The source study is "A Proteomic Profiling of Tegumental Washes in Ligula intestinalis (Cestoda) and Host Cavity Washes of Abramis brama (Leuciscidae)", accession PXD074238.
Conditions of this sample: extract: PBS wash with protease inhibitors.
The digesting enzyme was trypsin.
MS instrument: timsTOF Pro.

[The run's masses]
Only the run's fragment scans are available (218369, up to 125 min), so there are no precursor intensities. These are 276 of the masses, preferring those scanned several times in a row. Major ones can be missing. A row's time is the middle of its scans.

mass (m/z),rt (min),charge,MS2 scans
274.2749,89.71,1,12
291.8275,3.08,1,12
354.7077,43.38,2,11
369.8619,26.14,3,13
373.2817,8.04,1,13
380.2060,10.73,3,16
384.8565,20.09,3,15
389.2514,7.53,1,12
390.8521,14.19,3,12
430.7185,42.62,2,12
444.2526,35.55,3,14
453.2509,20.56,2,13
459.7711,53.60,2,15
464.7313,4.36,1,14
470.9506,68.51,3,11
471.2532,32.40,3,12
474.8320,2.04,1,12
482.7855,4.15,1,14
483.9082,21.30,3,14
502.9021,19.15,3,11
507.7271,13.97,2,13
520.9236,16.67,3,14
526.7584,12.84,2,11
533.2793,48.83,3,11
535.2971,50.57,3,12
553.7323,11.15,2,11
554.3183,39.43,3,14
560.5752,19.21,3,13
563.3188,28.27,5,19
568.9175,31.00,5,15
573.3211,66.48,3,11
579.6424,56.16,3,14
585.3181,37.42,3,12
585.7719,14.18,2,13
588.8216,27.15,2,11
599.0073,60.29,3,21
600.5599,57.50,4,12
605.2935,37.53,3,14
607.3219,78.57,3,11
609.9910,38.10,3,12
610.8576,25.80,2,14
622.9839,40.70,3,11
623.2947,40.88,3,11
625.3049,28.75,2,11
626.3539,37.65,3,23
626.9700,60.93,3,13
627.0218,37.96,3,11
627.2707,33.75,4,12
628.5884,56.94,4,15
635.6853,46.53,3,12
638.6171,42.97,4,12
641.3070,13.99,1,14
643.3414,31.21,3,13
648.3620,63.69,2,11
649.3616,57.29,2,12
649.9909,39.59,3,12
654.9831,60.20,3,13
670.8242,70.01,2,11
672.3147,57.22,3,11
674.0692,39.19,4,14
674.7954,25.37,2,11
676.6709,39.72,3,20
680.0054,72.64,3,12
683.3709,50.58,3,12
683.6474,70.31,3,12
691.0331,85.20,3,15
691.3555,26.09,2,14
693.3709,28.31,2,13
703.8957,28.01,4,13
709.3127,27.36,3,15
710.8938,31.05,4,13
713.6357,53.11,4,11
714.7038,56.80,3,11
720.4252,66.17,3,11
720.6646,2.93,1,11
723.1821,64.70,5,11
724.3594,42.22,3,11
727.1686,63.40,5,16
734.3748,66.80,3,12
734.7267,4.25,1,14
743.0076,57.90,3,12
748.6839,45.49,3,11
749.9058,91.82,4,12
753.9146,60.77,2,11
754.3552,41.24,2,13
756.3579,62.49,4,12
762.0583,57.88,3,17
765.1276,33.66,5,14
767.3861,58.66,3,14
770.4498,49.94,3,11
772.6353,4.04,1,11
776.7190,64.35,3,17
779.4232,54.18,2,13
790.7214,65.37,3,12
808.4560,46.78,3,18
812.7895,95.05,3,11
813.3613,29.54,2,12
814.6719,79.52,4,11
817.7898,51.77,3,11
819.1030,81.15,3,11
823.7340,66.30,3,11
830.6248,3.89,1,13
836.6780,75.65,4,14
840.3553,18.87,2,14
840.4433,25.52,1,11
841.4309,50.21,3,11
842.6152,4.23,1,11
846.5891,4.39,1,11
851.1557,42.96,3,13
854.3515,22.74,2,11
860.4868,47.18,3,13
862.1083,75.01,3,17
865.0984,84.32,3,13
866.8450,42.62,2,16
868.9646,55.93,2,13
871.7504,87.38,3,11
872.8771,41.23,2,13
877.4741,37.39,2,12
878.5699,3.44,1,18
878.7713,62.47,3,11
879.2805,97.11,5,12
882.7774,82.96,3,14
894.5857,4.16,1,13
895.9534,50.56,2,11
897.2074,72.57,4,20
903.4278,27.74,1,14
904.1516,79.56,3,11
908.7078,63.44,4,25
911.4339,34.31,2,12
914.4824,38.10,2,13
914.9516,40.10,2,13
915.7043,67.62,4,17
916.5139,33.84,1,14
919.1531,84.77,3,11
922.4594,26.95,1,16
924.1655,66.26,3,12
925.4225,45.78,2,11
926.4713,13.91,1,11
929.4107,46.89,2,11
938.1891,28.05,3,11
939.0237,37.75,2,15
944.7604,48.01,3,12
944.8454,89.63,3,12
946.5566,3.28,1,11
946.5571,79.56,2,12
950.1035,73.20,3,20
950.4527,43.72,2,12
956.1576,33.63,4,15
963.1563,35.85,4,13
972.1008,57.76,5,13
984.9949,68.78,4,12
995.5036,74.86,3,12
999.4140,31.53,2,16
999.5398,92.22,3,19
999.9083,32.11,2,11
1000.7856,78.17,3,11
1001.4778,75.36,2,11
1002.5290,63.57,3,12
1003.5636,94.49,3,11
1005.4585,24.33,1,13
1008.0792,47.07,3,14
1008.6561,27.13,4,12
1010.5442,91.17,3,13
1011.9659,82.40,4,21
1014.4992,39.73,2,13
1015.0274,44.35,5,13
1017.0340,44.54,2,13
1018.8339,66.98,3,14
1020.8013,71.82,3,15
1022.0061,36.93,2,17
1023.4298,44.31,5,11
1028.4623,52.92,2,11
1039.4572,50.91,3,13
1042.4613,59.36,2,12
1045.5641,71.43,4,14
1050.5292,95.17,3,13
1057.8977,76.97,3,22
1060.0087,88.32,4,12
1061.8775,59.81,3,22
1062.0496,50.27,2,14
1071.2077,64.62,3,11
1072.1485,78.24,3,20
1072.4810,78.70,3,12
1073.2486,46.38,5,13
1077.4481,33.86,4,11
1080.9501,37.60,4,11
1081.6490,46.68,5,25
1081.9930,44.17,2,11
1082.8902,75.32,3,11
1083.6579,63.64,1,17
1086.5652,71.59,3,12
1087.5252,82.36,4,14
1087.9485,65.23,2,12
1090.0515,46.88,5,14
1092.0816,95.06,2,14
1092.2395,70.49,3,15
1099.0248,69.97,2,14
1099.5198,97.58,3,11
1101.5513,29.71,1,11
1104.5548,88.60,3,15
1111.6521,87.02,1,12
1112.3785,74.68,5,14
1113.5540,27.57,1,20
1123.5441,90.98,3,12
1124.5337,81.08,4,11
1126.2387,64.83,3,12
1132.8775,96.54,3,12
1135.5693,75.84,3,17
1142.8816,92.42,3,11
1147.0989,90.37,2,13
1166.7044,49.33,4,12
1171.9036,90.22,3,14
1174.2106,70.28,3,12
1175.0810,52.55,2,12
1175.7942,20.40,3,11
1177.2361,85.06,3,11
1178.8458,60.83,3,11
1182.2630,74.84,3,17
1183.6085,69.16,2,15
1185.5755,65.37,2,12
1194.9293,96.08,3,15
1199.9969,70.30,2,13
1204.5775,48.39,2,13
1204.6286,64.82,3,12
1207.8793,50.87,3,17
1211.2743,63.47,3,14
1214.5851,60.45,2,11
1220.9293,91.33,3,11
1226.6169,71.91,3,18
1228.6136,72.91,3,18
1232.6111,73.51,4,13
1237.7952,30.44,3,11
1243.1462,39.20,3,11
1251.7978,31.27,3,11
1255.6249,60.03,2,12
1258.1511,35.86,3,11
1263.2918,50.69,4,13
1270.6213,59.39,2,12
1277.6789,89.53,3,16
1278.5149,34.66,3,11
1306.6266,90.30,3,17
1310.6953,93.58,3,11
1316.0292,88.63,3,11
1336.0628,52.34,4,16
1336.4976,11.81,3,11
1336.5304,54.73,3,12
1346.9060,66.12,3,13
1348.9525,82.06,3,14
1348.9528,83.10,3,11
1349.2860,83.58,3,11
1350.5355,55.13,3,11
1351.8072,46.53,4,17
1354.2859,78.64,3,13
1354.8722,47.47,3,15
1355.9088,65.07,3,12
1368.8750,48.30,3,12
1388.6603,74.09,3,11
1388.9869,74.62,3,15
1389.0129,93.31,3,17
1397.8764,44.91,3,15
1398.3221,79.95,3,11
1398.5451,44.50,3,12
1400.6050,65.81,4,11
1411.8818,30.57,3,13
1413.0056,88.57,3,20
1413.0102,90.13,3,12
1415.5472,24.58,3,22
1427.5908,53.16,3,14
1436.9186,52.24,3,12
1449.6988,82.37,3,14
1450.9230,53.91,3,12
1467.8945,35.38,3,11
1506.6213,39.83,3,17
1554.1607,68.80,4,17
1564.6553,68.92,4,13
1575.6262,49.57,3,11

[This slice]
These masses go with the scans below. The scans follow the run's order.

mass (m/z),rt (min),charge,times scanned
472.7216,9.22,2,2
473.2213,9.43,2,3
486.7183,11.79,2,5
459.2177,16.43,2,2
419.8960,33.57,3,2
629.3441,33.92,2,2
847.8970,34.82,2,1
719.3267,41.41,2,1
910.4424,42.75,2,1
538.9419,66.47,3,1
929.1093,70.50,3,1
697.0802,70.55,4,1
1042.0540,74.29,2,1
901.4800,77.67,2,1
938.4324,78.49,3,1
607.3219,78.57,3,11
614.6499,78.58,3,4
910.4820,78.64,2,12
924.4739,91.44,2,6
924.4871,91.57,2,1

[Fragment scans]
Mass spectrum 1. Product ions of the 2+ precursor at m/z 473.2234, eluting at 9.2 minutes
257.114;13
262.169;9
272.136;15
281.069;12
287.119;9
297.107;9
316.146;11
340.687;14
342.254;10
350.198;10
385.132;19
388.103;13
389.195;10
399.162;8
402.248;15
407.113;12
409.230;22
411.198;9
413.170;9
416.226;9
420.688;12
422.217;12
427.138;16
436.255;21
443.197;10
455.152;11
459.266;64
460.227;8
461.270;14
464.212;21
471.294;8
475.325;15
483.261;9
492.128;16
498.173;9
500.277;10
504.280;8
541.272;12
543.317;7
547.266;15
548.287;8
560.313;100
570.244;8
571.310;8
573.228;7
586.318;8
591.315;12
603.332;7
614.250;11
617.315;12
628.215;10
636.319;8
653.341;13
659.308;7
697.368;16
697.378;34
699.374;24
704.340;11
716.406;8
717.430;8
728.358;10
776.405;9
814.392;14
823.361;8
Assigned peaks:
y2-NH3	272.136
b3	385.132
y3	402.248
y7-NH3++	420.688
y4	459.266
precursor-NH3++	464.212
y5	560.313
y6	697.378
Top hit: SC(+57.02)HTGINR via the M+1 peak
Match probability: 0.95

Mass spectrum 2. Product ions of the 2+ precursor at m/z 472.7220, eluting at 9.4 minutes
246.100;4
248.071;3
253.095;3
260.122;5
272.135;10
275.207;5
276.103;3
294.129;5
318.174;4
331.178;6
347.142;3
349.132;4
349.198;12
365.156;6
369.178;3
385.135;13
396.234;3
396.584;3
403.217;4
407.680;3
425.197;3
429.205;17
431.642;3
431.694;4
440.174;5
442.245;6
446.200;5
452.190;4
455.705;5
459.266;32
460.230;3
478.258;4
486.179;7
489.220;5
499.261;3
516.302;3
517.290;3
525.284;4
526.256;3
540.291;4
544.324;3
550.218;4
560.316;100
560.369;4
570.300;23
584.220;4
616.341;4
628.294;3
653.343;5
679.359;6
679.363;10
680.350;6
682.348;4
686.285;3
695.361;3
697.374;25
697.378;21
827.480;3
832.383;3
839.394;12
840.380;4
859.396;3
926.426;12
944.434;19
Assigned peaks:
b2	248.071
y2-NH3	272.135
y6++	349.198
b3	385.135
y7++	429.205
y4-NH3	442.245
y4	459.266
b4	486.179
y5	560.316
y6-H2O	679.363
y6-NH3	680.350
y6	697.374
y7-H2O	839.394
y7-NH3	840.380
precursor	944.434
Top hit: SC(+57.02)HTGINR
Match probability: 0.95

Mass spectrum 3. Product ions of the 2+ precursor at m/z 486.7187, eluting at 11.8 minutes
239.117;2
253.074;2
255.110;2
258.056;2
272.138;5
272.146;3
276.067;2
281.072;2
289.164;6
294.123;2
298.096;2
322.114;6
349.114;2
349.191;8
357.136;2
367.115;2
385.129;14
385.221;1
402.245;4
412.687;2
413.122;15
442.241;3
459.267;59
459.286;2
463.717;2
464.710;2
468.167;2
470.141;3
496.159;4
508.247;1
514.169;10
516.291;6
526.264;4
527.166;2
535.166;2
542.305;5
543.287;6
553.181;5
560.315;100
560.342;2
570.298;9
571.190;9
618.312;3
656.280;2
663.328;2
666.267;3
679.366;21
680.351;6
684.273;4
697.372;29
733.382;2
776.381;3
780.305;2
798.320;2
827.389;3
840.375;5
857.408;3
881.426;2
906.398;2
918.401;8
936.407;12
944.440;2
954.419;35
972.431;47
Against scan 2, this peptide measures about 27.99 Da heavier. The peaks in common include scan 2's y4, y5, y6 and y6++. Moved by the same mass: scan 2's b2 to 276.067, b3 to 413.122, b4 to 514.169.
Assigned peaks:
b2-H2O	258.056
y2-NH3	272.138
y5-NH3++	272.146
b2	276.067
y2	289.164
internal-C(+57.02)H	298.096
y6++	349.191
a3	385.129
y3-NH3	385.221
y3	402.245
b3	413.122
y4-NH3	442.241
y4	459.267
b4-H2O	496.159
b4	514.169
y5-H2O	542.305
y5-NH3	543.287
b5-H2O	553.181
y5	560.315
b5	571.190
a6	656.280
b6-H2O	666.267
y6-H2O	679.366
y6-NH3	680.351
b6	684.273
y6	697.372
b7-H2O	780.305
b7	798.320
y7-NH3	840.375
y7	857.408
precursor	972.431
Top hit: (+27.99)-SC(+57.02)HTGINR
Match probability: 0.90

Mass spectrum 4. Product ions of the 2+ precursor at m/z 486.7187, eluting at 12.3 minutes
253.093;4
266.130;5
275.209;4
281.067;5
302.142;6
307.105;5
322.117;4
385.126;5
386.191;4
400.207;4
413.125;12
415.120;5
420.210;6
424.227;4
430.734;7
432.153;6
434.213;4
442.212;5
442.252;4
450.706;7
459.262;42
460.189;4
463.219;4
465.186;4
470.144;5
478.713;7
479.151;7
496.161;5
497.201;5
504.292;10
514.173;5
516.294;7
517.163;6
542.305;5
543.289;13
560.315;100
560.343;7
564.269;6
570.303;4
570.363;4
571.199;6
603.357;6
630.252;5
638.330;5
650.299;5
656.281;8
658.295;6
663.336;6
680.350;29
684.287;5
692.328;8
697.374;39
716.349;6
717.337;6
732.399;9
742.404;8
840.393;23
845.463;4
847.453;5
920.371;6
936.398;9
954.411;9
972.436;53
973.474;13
The same precursor as scan 3 and at about the same time. Recurring here: that scan's b3, b4, b5, y4, y5 and y6.
Assigned peaks:
a3	385.126
b3	413.125
y4	459.262
b4-H2O	496.161
b4	514.173
y5-H2O	542.305
y5-NH3	543.289
y5	560.315
b5	571.199
y6-NH3	680.350
y6	697.374
precursor	972.436
Top hit: (+27.99)-SC(+57.02)HTGINR
Match probability: 0.75
Also possible: S(+27.99)C(+57.02)HTGINR [0.15]
Too few site-determining ions to place the modification firmly.

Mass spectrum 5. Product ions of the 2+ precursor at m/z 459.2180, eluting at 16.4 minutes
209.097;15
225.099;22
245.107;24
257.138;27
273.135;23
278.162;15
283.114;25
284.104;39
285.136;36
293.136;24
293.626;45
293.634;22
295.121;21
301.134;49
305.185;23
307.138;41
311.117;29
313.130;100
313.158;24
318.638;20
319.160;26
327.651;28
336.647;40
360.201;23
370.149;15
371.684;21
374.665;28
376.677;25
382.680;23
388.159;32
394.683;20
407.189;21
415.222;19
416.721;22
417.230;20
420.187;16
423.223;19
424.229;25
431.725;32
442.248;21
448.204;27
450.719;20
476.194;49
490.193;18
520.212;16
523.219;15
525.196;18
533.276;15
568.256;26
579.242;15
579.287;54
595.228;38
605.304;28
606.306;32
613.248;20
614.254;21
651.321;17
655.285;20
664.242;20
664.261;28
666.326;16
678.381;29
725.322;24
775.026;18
Assigned peaks:
a2	285.136
b2-H2O	295.121
y3	305.185
b2	313.130
internal-YHS-H2O	370.149
y6++	371.684
internal-YHS	388.159
y4-H2O	424.229
y4	442.248
a3	448.204
b3	476.194
y5	605.304
b4	613.248
y6-NH3	725.322
Top hit: (+27.99)-FHYHSAK
Match probability: 0.75

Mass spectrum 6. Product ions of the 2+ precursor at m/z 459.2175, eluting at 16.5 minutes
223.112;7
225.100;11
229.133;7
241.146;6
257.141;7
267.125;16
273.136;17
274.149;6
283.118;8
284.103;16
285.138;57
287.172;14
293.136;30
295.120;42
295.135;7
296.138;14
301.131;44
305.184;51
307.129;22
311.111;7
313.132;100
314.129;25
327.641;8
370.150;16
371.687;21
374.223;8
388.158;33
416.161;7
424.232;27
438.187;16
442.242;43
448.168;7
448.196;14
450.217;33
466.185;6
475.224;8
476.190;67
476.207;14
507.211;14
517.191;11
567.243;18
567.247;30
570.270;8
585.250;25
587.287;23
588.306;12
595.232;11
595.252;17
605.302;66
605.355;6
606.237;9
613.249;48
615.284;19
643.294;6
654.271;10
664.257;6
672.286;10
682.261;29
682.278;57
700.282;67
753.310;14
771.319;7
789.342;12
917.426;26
Assigned peaks:
internal-HS	225.100
internal-HY-CO	273.136
a2	285.138
y3-H2O	287.172
b2-H2O	295.120
internal-HY	301.131
y3	305.184
b4++	307.129
b2	313.132
internal-YHS-H2O	370.150
y6++	371.687
internal-YHS	388.158
y4-H2O	424.232
internal-HYH	438.187
y4	442.242
a3	448.196
precursor-H2O++	450.217
b3	476.190
y5-H2O	587.287
b4-H2O	595.232
y5	605.302
b4	613.249
a5	672.286
b5-H2O	682.278
b5	700.282
b6-H2O	753.310
b6	771.319
precursor	917.426
Top hit: (+27.99)-FHYHSAK
Match probability: 0.90

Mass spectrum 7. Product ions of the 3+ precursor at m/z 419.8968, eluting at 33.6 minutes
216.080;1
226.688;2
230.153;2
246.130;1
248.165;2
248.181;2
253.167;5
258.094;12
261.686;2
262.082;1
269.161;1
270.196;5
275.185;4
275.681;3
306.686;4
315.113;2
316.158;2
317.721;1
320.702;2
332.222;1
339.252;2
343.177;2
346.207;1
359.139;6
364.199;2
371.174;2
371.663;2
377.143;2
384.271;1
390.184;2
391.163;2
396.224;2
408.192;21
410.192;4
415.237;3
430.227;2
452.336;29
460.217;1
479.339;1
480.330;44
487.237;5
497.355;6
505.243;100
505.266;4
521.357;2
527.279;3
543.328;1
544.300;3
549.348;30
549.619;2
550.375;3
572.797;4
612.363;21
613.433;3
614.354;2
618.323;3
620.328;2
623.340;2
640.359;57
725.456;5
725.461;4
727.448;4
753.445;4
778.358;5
Assigned peaks:
y2-H2O	230.153
y2	248.165
b2-NH3	253.167
b2	270.196
a3	339.252
internal-PC(+57.02)T	359.139
internal-PIC(+57.02)	371.174
y3-H2O	390.184
y3-NH3	391.163
y3	408.192
a4	452.336
b4	480.330
y4-H2O	487.237
y4	505.243
internal-RPIC(+57.02)	527.279
y9++	572.797
a5	612.363
y5	618.323
b5-NH3	623.340
b5	640.359
b6	753.445
y6	778.358
Top hit: LRPIC(+57.02)LPC(+57.02)TK
Match probability: 0.95

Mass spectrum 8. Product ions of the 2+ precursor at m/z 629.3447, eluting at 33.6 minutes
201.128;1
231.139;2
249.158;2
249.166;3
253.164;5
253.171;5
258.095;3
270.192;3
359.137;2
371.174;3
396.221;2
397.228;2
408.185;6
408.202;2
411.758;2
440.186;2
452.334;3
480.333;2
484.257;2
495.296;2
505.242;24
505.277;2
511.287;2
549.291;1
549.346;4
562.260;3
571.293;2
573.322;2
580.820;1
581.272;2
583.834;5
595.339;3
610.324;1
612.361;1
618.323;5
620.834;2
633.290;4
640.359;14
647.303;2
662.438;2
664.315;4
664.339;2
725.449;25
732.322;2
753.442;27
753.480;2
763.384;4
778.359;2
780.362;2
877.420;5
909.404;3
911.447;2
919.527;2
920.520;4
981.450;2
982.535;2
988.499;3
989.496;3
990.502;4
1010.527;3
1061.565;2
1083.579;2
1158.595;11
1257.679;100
Same neutral mass as scan 7, in a different charge state and at about the same time. Recurring here: scan 7's b2, b4, b5, b6, y3, y4, y5 and y6.
Assigned peaks:
b2-NH3	253.164
b2	270.192
internal-PC(+57.02)T	359.137
internal-PIC(+57.02)	371.174
y3	408.185
a4	452.334
b4	480.333
internal-PIC(+57.02)L	484.257
y4	505.242
a5	612.361
y5	618.323
precursor-NH3++	620.834
b5	640.359
a6	725.449
b6	753.442
y6	778.359
a8	982.535
y8	988.499
y8 13C	989.496
b8	1010.527
precursor	1257.679
Top hit: LRPIC(+57.02)LPC(+57.02)TK
Match probability: 0.95

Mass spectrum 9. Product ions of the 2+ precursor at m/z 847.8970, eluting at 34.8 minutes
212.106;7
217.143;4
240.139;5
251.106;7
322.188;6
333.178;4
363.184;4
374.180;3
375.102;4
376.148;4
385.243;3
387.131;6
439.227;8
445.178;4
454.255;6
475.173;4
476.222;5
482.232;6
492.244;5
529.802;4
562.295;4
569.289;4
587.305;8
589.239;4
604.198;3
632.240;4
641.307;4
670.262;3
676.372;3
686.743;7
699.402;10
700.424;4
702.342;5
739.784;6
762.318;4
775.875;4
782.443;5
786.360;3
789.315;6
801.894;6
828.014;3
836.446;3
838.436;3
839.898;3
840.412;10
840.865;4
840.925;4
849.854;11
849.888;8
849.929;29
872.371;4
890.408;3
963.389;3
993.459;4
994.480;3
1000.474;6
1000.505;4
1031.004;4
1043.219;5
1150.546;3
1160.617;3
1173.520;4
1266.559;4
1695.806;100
Assigned peaks: no ion series assigned
Top hit: no confident match

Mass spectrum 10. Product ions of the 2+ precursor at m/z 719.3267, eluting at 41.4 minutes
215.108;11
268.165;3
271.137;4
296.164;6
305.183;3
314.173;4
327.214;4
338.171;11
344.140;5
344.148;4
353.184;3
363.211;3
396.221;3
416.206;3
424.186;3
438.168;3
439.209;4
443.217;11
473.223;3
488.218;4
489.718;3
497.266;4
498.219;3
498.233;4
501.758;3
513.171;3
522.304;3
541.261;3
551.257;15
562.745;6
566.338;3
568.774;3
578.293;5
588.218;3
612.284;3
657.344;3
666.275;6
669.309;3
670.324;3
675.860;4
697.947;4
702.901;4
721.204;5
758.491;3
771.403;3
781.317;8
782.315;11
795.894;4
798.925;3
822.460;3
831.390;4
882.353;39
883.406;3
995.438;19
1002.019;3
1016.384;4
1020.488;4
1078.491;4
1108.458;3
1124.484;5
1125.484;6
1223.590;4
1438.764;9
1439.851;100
Assigned peaks:
b3-H2O	296.164
b3	314.173
b4	443.217
y8-NH3++	489.718
y8++	498.219
y4	551.257
y9++	562.745
y10++	612.284
b6	657.344
y5	666.275
y6	781.317
y7	882.353
y8	995.438
y9	1124.484
y9 13C	1125.484
Top hit: DVVELTDDNFDR
Match probability: 0.99

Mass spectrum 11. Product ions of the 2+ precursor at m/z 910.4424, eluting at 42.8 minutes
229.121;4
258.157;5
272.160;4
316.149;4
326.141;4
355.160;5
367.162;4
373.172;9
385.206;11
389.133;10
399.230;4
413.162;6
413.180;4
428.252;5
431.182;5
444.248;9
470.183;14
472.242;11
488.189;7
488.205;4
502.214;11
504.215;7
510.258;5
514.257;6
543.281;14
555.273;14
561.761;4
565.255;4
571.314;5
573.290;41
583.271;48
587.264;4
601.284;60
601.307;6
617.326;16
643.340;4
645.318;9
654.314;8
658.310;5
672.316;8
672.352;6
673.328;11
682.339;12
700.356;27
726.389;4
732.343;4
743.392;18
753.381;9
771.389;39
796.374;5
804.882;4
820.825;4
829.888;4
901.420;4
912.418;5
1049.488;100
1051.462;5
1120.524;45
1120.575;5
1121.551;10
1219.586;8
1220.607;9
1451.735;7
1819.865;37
Assigned peaks:
b2	229.121
b3	316.149
internal-SDGI	373.172
internal-DGIV	385.206
b4-H2O	413.162
b4	431.182
b5-H2O	470.183
b5	488.205
a6	573.290
b6-H2O	583.271
b6	601.284
y11-H2O++	601.307
a7	672.352
b7-H2O	682.339
b7	700.356
y6	732.343
a8	743.392
b8-H2O	753.381
b8	771.389
y15++	796.374
precursor-H2O++	901.420
y9	1049.488
y10	1120.524
y11	1219.586
precursor	1819.865
Top hit: EVSDGIVAPGYEEDALR
Match probability: 0.99

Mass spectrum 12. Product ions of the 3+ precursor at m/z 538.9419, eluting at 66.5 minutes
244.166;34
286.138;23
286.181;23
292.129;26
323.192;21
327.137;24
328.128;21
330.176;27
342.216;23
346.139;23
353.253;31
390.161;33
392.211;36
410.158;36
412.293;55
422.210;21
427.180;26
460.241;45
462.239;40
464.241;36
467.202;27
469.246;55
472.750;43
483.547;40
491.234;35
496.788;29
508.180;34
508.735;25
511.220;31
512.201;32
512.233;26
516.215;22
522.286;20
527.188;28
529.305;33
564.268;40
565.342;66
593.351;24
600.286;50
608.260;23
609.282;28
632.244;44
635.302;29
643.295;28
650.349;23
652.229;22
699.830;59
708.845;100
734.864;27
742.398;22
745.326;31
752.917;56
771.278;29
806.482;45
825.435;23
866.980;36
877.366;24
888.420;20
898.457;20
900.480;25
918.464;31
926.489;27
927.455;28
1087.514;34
Assigned peaks:
y2	244.166
b3	286.181
y5	565.342
y12-H2O++	699.830
y12++	708.845
b13++	734.864
y7	825.435
y9	1087.514
Top hit: VVSLEDFMEHLAPK
Match probability: 0.95

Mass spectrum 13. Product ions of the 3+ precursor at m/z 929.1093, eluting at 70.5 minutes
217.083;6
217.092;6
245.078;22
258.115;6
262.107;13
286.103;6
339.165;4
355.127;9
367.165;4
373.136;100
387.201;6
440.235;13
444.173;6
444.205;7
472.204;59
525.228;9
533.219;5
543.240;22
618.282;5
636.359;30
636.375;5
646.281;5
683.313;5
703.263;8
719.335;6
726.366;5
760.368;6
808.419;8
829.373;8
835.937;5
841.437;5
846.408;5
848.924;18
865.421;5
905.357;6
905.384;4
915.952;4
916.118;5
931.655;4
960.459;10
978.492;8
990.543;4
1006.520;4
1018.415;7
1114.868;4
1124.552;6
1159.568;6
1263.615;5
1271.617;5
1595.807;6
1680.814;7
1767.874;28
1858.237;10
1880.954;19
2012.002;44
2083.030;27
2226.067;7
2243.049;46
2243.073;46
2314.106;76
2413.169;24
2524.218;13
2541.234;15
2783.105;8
Assigned peaks:
a2	217.083
b2	245.078
b3-H2O	355.127
b3	373.136
y3	440.235
a4	444.205
b4	472.204
b5-H2O	525.228
b5	543.240
y5	636.359
b6	703.263
y15++	848.924
y8	865.421
b8	905.357
y18++	1006.520
y14	1595.807
y16	1767.874
y17	1880.954
y18	2012.002
y19	2083.030
y20-NH3	2226.067
y20	2243.073
y21	2314.106
y22	2413.169
y23-NH3	2524.218
y23	2541.234
Top hit: DEQVAC(+57.02)AMLATQLDNFLGGDPVQHR
Match probability: 0.99

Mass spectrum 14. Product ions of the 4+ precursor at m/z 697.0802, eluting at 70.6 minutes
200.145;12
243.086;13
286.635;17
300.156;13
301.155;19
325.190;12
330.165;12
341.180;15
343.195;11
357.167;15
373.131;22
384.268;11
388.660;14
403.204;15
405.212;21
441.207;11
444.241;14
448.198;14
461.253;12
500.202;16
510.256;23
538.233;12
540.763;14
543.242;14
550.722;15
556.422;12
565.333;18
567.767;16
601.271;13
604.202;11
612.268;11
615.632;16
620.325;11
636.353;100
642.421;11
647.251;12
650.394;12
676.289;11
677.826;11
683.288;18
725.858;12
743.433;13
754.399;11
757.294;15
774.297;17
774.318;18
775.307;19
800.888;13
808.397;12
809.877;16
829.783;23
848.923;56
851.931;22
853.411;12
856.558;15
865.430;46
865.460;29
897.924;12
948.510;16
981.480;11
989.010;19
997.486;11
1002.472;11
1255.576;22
Same neutral mass as scan 13, in a different charge state and at about the same time. The peaks in common include scan 13's b3, b5, y5, y8 and y15++.
Assigned peaks:
internal-TQL	343.195
b3	373.131
b5	543.242
y11++	620.325
y5	636.353
y12++	677.826
y13-NH3++	725.858
b7-NH3	757.294
b7	774.318
y7	808.397
y15++	848.923
y8	865.430
y18-H2O++	997.486
Top hit: DEQVAC(+57.02)AMLATQLDNFLGGDPVQHR
Match probability: 0.90

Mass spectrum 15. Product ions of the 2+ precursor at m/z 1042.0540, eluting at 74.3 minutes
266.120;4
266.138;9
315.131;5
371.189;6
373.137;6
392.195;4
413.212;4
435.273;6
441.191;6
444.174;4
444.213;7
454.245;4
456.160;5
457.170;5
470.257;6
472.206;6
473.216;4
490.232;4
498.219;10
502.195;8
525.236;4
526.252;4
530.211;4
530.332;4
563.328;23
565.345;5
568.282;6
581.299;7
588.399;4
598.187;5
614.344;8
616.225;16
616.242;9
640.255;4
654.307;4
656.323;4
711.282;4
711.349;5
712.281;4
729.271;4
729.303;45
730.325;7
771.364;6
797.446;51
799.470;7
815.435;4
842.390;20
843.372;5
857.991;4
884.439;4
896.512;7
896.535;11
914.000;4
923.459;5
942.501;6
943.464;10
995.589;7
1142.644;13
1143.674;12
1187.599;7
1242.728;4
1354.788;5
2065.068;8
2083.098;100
Assigned peaks:
internal-AADG	315.131
b4	373.137
y3	435.273
y4	563.328
b7	616.225
b8	729.303
y6	797.446
b9	842.390
y7	896.512
b10-H2O	923.459
y8	995.589
y9	1142.644
b12	1187.599
y11	1354.788
precursor	2083.098
Top hit: DAADGADLLVFVVPHQFIR
Match probability: 0.99

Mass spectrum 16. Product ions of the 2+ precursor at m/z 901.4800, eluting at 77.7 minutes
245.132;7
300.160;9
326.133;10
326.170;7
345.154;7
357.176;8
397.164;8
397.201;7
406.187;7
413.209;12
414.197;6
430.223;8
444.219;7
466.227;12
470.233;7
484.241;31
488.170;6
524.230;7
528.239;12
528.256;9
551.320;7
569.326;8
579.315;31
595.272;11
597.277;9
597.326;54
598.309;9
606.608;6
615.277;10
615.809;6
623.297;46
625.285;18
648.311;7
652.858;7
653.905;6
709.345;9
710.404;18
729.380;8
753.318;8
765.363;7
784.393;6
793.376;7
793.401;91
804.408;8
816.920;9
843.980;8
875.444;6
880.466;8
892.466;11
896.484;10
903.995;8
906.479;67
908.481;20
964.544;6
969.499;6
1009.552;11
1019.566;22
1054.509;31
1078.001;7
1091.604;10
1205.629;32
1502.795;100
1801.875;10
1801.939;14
Assigned peaks:
b3	300.160
b4	397.201
internal-PTVDA	484.241
a6	569.326
b6-H2O	579.315
b6	597.326
y5	623.297
y12++	652.858
b8-H2O	765.363
y7	793.401
precursor-H2O++	892.466
b9	896.484
y8	906.479
b10	1009.552
y9	1019.566
y11	1205.629
y14	1502.795
precursor	1801.939
Top hit: GLEPTVDALIGID(-18.01)GFFR
Match probability: 0.80

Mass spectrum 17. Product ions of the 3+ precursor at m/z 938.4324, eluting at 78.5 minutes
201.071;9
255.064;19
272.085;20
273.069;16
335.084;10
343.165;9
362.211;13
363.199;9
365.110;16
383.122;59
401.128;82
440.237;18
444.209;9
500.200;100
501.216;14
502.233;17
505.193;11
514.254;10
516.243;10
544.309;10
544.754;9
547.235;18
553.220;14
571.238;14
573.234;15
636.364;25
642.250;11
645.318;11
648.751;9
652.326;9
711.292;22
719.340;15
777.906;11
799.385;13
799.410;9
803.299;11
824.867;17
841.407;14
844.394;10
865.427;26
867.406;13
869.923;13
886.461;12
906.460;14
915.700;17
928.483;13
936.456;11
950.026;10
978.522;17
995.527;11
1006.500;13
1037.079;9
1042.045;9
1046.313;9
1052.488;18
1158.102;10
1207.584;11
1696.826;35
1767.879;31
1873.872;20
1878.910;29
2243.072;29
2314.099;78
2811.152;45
Assigned peaks:
b2-H2O	255.064
b2	273.069
b3-H2O	383.122
b3	401.128
y3	440.237
b4	500.200
b5-H2O	553.220
b5	571.238
y5	636.364
y8	865.427
y9	978.522
y18++	1006.500
y15	1696.826
y16	1767.879
y20	2243.072
y21	2314.099
Top hit: (+27.99)-DEQVAC(+57.02)AMLATQLDNFLGGDPVQHR
Match probability: 0.35

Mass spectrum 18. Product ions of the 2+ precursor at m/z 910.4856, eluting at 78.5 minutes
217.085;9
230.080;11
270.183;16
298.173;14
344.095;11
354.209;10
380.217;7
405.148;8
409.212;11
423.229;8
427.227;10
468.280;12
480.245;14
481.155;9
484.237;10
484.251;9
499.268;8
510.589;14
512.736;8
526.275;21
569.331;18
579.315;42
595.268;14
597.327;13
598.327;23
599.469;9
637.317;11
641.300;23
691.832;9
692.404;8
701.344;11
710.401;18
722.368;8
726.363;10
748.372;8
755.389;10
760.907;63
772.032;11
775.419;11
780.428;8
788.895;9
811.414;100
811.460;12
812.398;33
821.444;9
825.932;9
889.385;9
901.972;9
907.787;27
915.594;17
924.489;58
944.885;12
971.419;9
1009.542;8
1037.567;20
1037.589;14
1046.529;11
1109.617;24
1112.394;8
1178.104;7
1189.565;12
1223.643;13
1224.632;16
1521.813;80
Assigned peaks:
internal-PTV	298.173
b5-H2O	480.245
internal-PTVDA	484.237
y4	526.275
a6	569.331
b6-H2O	579.315
b6	597.327
y5	641.300
y14++	760.907
y7	811.414
precursor-NH3++	901.972
y8	924.489
b10	1009.542
y9	1037.567
y11	1223.643
Top hit: GLEPTVDALIGIDGFFR
Match probability: 0.90

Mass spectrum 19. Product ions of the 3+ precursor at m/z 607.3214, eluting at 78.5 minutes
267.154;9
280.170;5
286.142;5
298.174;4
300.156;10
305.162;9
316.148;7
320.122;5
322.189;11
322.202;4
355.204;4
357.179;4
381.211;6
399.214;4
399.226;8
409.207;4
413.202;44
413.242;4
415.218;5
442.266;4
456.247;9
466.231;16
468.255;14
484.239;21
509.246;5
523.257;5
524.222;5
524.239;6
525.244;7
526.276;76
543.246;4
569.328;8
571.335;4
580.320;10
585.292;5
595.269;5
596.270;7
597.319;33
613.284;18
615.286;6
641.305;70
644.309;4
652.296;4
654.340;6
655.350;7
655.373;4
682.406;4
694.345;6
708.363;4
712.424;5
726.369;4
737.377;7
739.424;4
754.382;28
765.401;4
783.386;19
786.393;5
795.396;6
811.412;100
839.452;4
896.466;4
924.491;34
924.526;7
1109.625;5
Same neutral mass as scan 18, in a different charge state and at about the same time. The peaks in common include that scan's b6, y4, y5, y7 and y8.
Assigned peaks:
internal-VDA	286.142
internal-PTV	298.174
b3	300.156
y2-NH3	305.162
internal-TVD	316.148
internal-DGF	320.122
y2	322.189
internal-VDAL	399.226
internal-PTVD	413.202
internal-DALI	413.242
internal-PTVDA	484.239
y4-NH3	509.246
y4	526.276
a6	569.328
b6	597.319
y5	641.305
b7-H2O	694.345
y6	754.382
b8	783.386
y7	811.412
b9	896.466
y8	924.491
Top hit: GLEPTVDALIGIDGFFR
Match probability: 0.99

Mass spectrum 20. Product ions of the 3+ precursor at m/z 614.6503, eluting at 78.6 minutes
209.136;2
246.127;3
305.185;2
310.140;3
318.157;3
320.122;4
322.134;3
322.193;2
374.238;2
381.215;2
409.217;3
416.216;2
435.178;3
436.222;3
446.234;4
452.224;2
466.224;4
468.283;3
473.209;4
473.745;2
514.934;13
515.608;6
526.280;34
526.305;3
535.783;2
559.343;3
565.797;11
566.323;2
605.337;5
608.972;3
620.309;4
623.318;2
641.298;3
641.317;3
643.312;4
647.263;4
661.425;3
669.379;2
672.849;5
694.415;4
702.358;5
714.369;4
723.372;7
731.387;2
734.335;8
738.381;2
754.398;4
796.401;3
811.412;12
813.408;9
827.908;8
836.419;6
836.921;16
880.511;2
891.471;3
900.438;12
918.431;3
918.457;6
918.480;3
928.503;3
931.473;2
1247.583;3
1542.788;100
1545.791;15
Against scan 18, this peptide measures about 21.97 Da heavier. Shared peaks include that scan's y4, y5 and y7.
Assigned peaks:
internal-DGF	320.122
y2	322.193
y3-NH3	452.224
y14+++	514.934
y4	526.280
precursor-NH3+++	608.972
y11++	623.318
y5	641.298
y12++	672.849
y13-H2O++	714.369
y13++	723.372
b7	734.335
y6	754.398
y7	811.412
y15-NH3++	827.908
y15++	836.419
b9-H2O	900.438
b9	918.457
y14	1542.788
Top hit: GLEPTVDALIGIDGFFR, carrying a sodium ion in place of a proton (+21.982 Da) at an undetermined site
Match probability: 0.90

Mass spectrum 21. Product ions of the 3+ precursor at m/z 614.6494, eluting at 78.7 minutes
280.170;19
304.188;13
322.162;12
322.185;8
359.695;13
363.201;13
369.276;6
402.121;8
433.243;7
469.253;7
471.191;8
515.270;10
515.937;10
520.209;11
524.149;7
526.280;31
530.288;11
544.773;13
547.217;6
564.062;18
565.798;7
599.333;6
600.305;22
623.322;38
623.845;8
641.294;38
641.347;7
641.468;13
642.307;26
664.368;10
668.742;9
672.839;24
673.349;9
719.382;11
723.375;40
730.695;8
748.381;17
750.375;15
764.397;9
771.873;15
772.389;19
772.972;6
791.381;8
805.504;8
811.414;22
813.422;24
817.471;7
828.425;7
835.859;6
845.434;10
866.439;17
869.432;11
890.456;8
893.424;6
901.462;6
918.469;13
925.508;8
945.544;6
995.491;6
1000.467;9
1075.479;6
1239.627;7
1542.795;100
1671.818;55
The same neutral mass and time as scan 20, whose y2, y4, y5, y7, y11++, y12++, y13++ and y14 are here too. So this is probably the same peptide, though this scan can't settle it alone.
Assigned peaks: no ion series assigned
Top hit: no confident match

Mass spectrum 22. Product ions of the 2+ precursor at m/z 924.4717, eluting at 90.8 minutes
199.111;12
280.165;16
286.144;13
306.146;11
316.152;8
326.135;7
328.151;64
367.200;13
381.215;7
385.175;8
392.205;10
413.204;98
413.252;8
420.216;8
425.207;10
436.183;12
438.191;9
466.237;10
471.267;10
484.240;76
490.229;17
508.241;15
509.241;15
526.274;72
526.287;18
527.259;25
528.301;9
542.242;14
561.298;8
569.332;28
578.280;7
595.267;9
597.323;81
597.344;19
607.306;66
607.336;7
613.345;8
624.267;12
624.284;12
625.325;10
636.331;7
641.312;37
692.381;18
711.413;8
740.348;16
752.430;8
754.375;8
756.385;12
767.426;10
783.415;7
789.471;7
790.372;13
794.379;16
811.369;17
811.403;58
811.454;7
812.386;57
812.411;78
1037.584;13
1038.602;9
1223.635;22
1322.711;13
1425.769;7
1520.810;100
Relative to scan 18, this peptide measures about 27.97 Da heavier. Recurring here: that scan's y4, y5, y7, y9 and y11.
Assigned peaks:
b2	199.111
internal-TVD	316.152
b3	328.151
internal-PTVD	413.204
b4	425.207
internal-PTVDA	484.240
b5-H2O	508.241
y4-NH3	509.241
y4	526.274
a6	597.323
b6-H2O	607.306
y5-NH3	624.284
b6	625.325
y5	641.312
b7	740.348
y6	754.375
y7-NH3	794.379
b8	811.369
y7	811.403
y9	1037.584
y11	1223.635
y12	1322.711
y14	1520.810
Top hit: (+27.99)-GLEPTVDALIGIDGFFR
Match probability: 0.90

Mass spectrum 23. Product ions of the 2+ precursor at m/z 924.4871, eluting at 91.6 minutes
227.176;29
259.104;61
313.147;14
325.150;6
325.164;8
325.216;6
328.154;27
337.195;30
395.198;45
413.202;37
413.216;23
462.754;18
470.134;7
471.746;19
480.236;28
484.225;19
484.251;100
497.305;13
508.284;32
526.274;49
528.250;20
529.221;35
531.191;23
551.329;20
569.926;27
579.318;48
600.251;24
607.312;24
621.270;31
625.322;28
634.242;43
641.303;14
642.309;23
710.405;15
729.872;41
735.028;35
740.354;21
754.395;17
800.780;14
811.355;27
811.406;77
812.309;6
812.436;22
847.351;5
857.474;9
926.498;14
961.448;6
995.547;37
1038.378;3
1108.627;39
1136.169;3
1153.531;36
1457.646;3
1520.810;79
The same precursor as scan 22. Recurring here: that scan's b3, b6, b7, y4, y5, y7 and y14.
Assigned peaks:
b3	328.154
y8++	462.754
y4	526.274
b6-H2O	607.312
b6	625.322
y5	641.303
b7	740.354
y6	754.395
y7	811.406
y10	1108.627
y14	1520.810
Top hit: (+27.99)-GLEPTVDALIGIDGFFR
Match probability: 0.85

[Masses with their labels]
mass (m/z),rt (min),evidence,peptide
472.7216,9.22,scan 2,SC(+57.02)HTGINR
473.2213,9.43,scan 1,SC(+57.02)HTGINR via the M+1 peak
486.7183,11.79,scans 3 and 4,(+27.99)-SC(+57.02)HTGINR
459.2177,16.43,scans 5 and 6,(+27.99)-FHYHSAK
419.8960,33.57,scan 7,LRPIC(+57.02)LPC(+57.02)TK
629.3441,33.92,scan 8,LRPIC(+57.02)LPC(+57.02)TK
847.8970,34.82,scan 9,not assigned
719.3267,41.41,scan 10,DVVELTDDNFDR
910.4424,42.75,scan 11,EVSDGIVAPGYEEDALR
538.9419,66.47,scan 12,VVSLEDFMEHLAPK
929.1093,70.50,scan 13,DEQVAC(+57.02)AMLATQLDNFLGGDPVQHR
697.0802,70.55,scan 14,DEQVAC(+57.02)AMLATQLDNFLGGDPVQHR
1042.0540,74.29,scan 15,DAADGADLLVFVVPHQFIR
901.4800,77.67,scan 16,GLEPTVDALIGID(-18.01)GFFR (uncertain)
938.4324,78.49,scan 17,(+27.99)-DEQVAC(+57.02)AMLATQLDNFLGGDPVQHR (only a guess)
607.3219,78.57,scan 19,GLEPTVDALIGIDGFFR
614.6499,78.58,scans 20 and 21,GLEPTVDALIGIDGFFR with a sodium ion in place of a proton (+21.982 Da) (unlocalised)
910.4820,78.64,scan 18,GLEPTVDALIGIDGFFR
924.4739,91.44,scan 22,(+27.99)-GLEPTVDALIGIDGFFR
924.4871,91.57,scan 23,(+27.99)-GLEPTVDALIGIDGFFR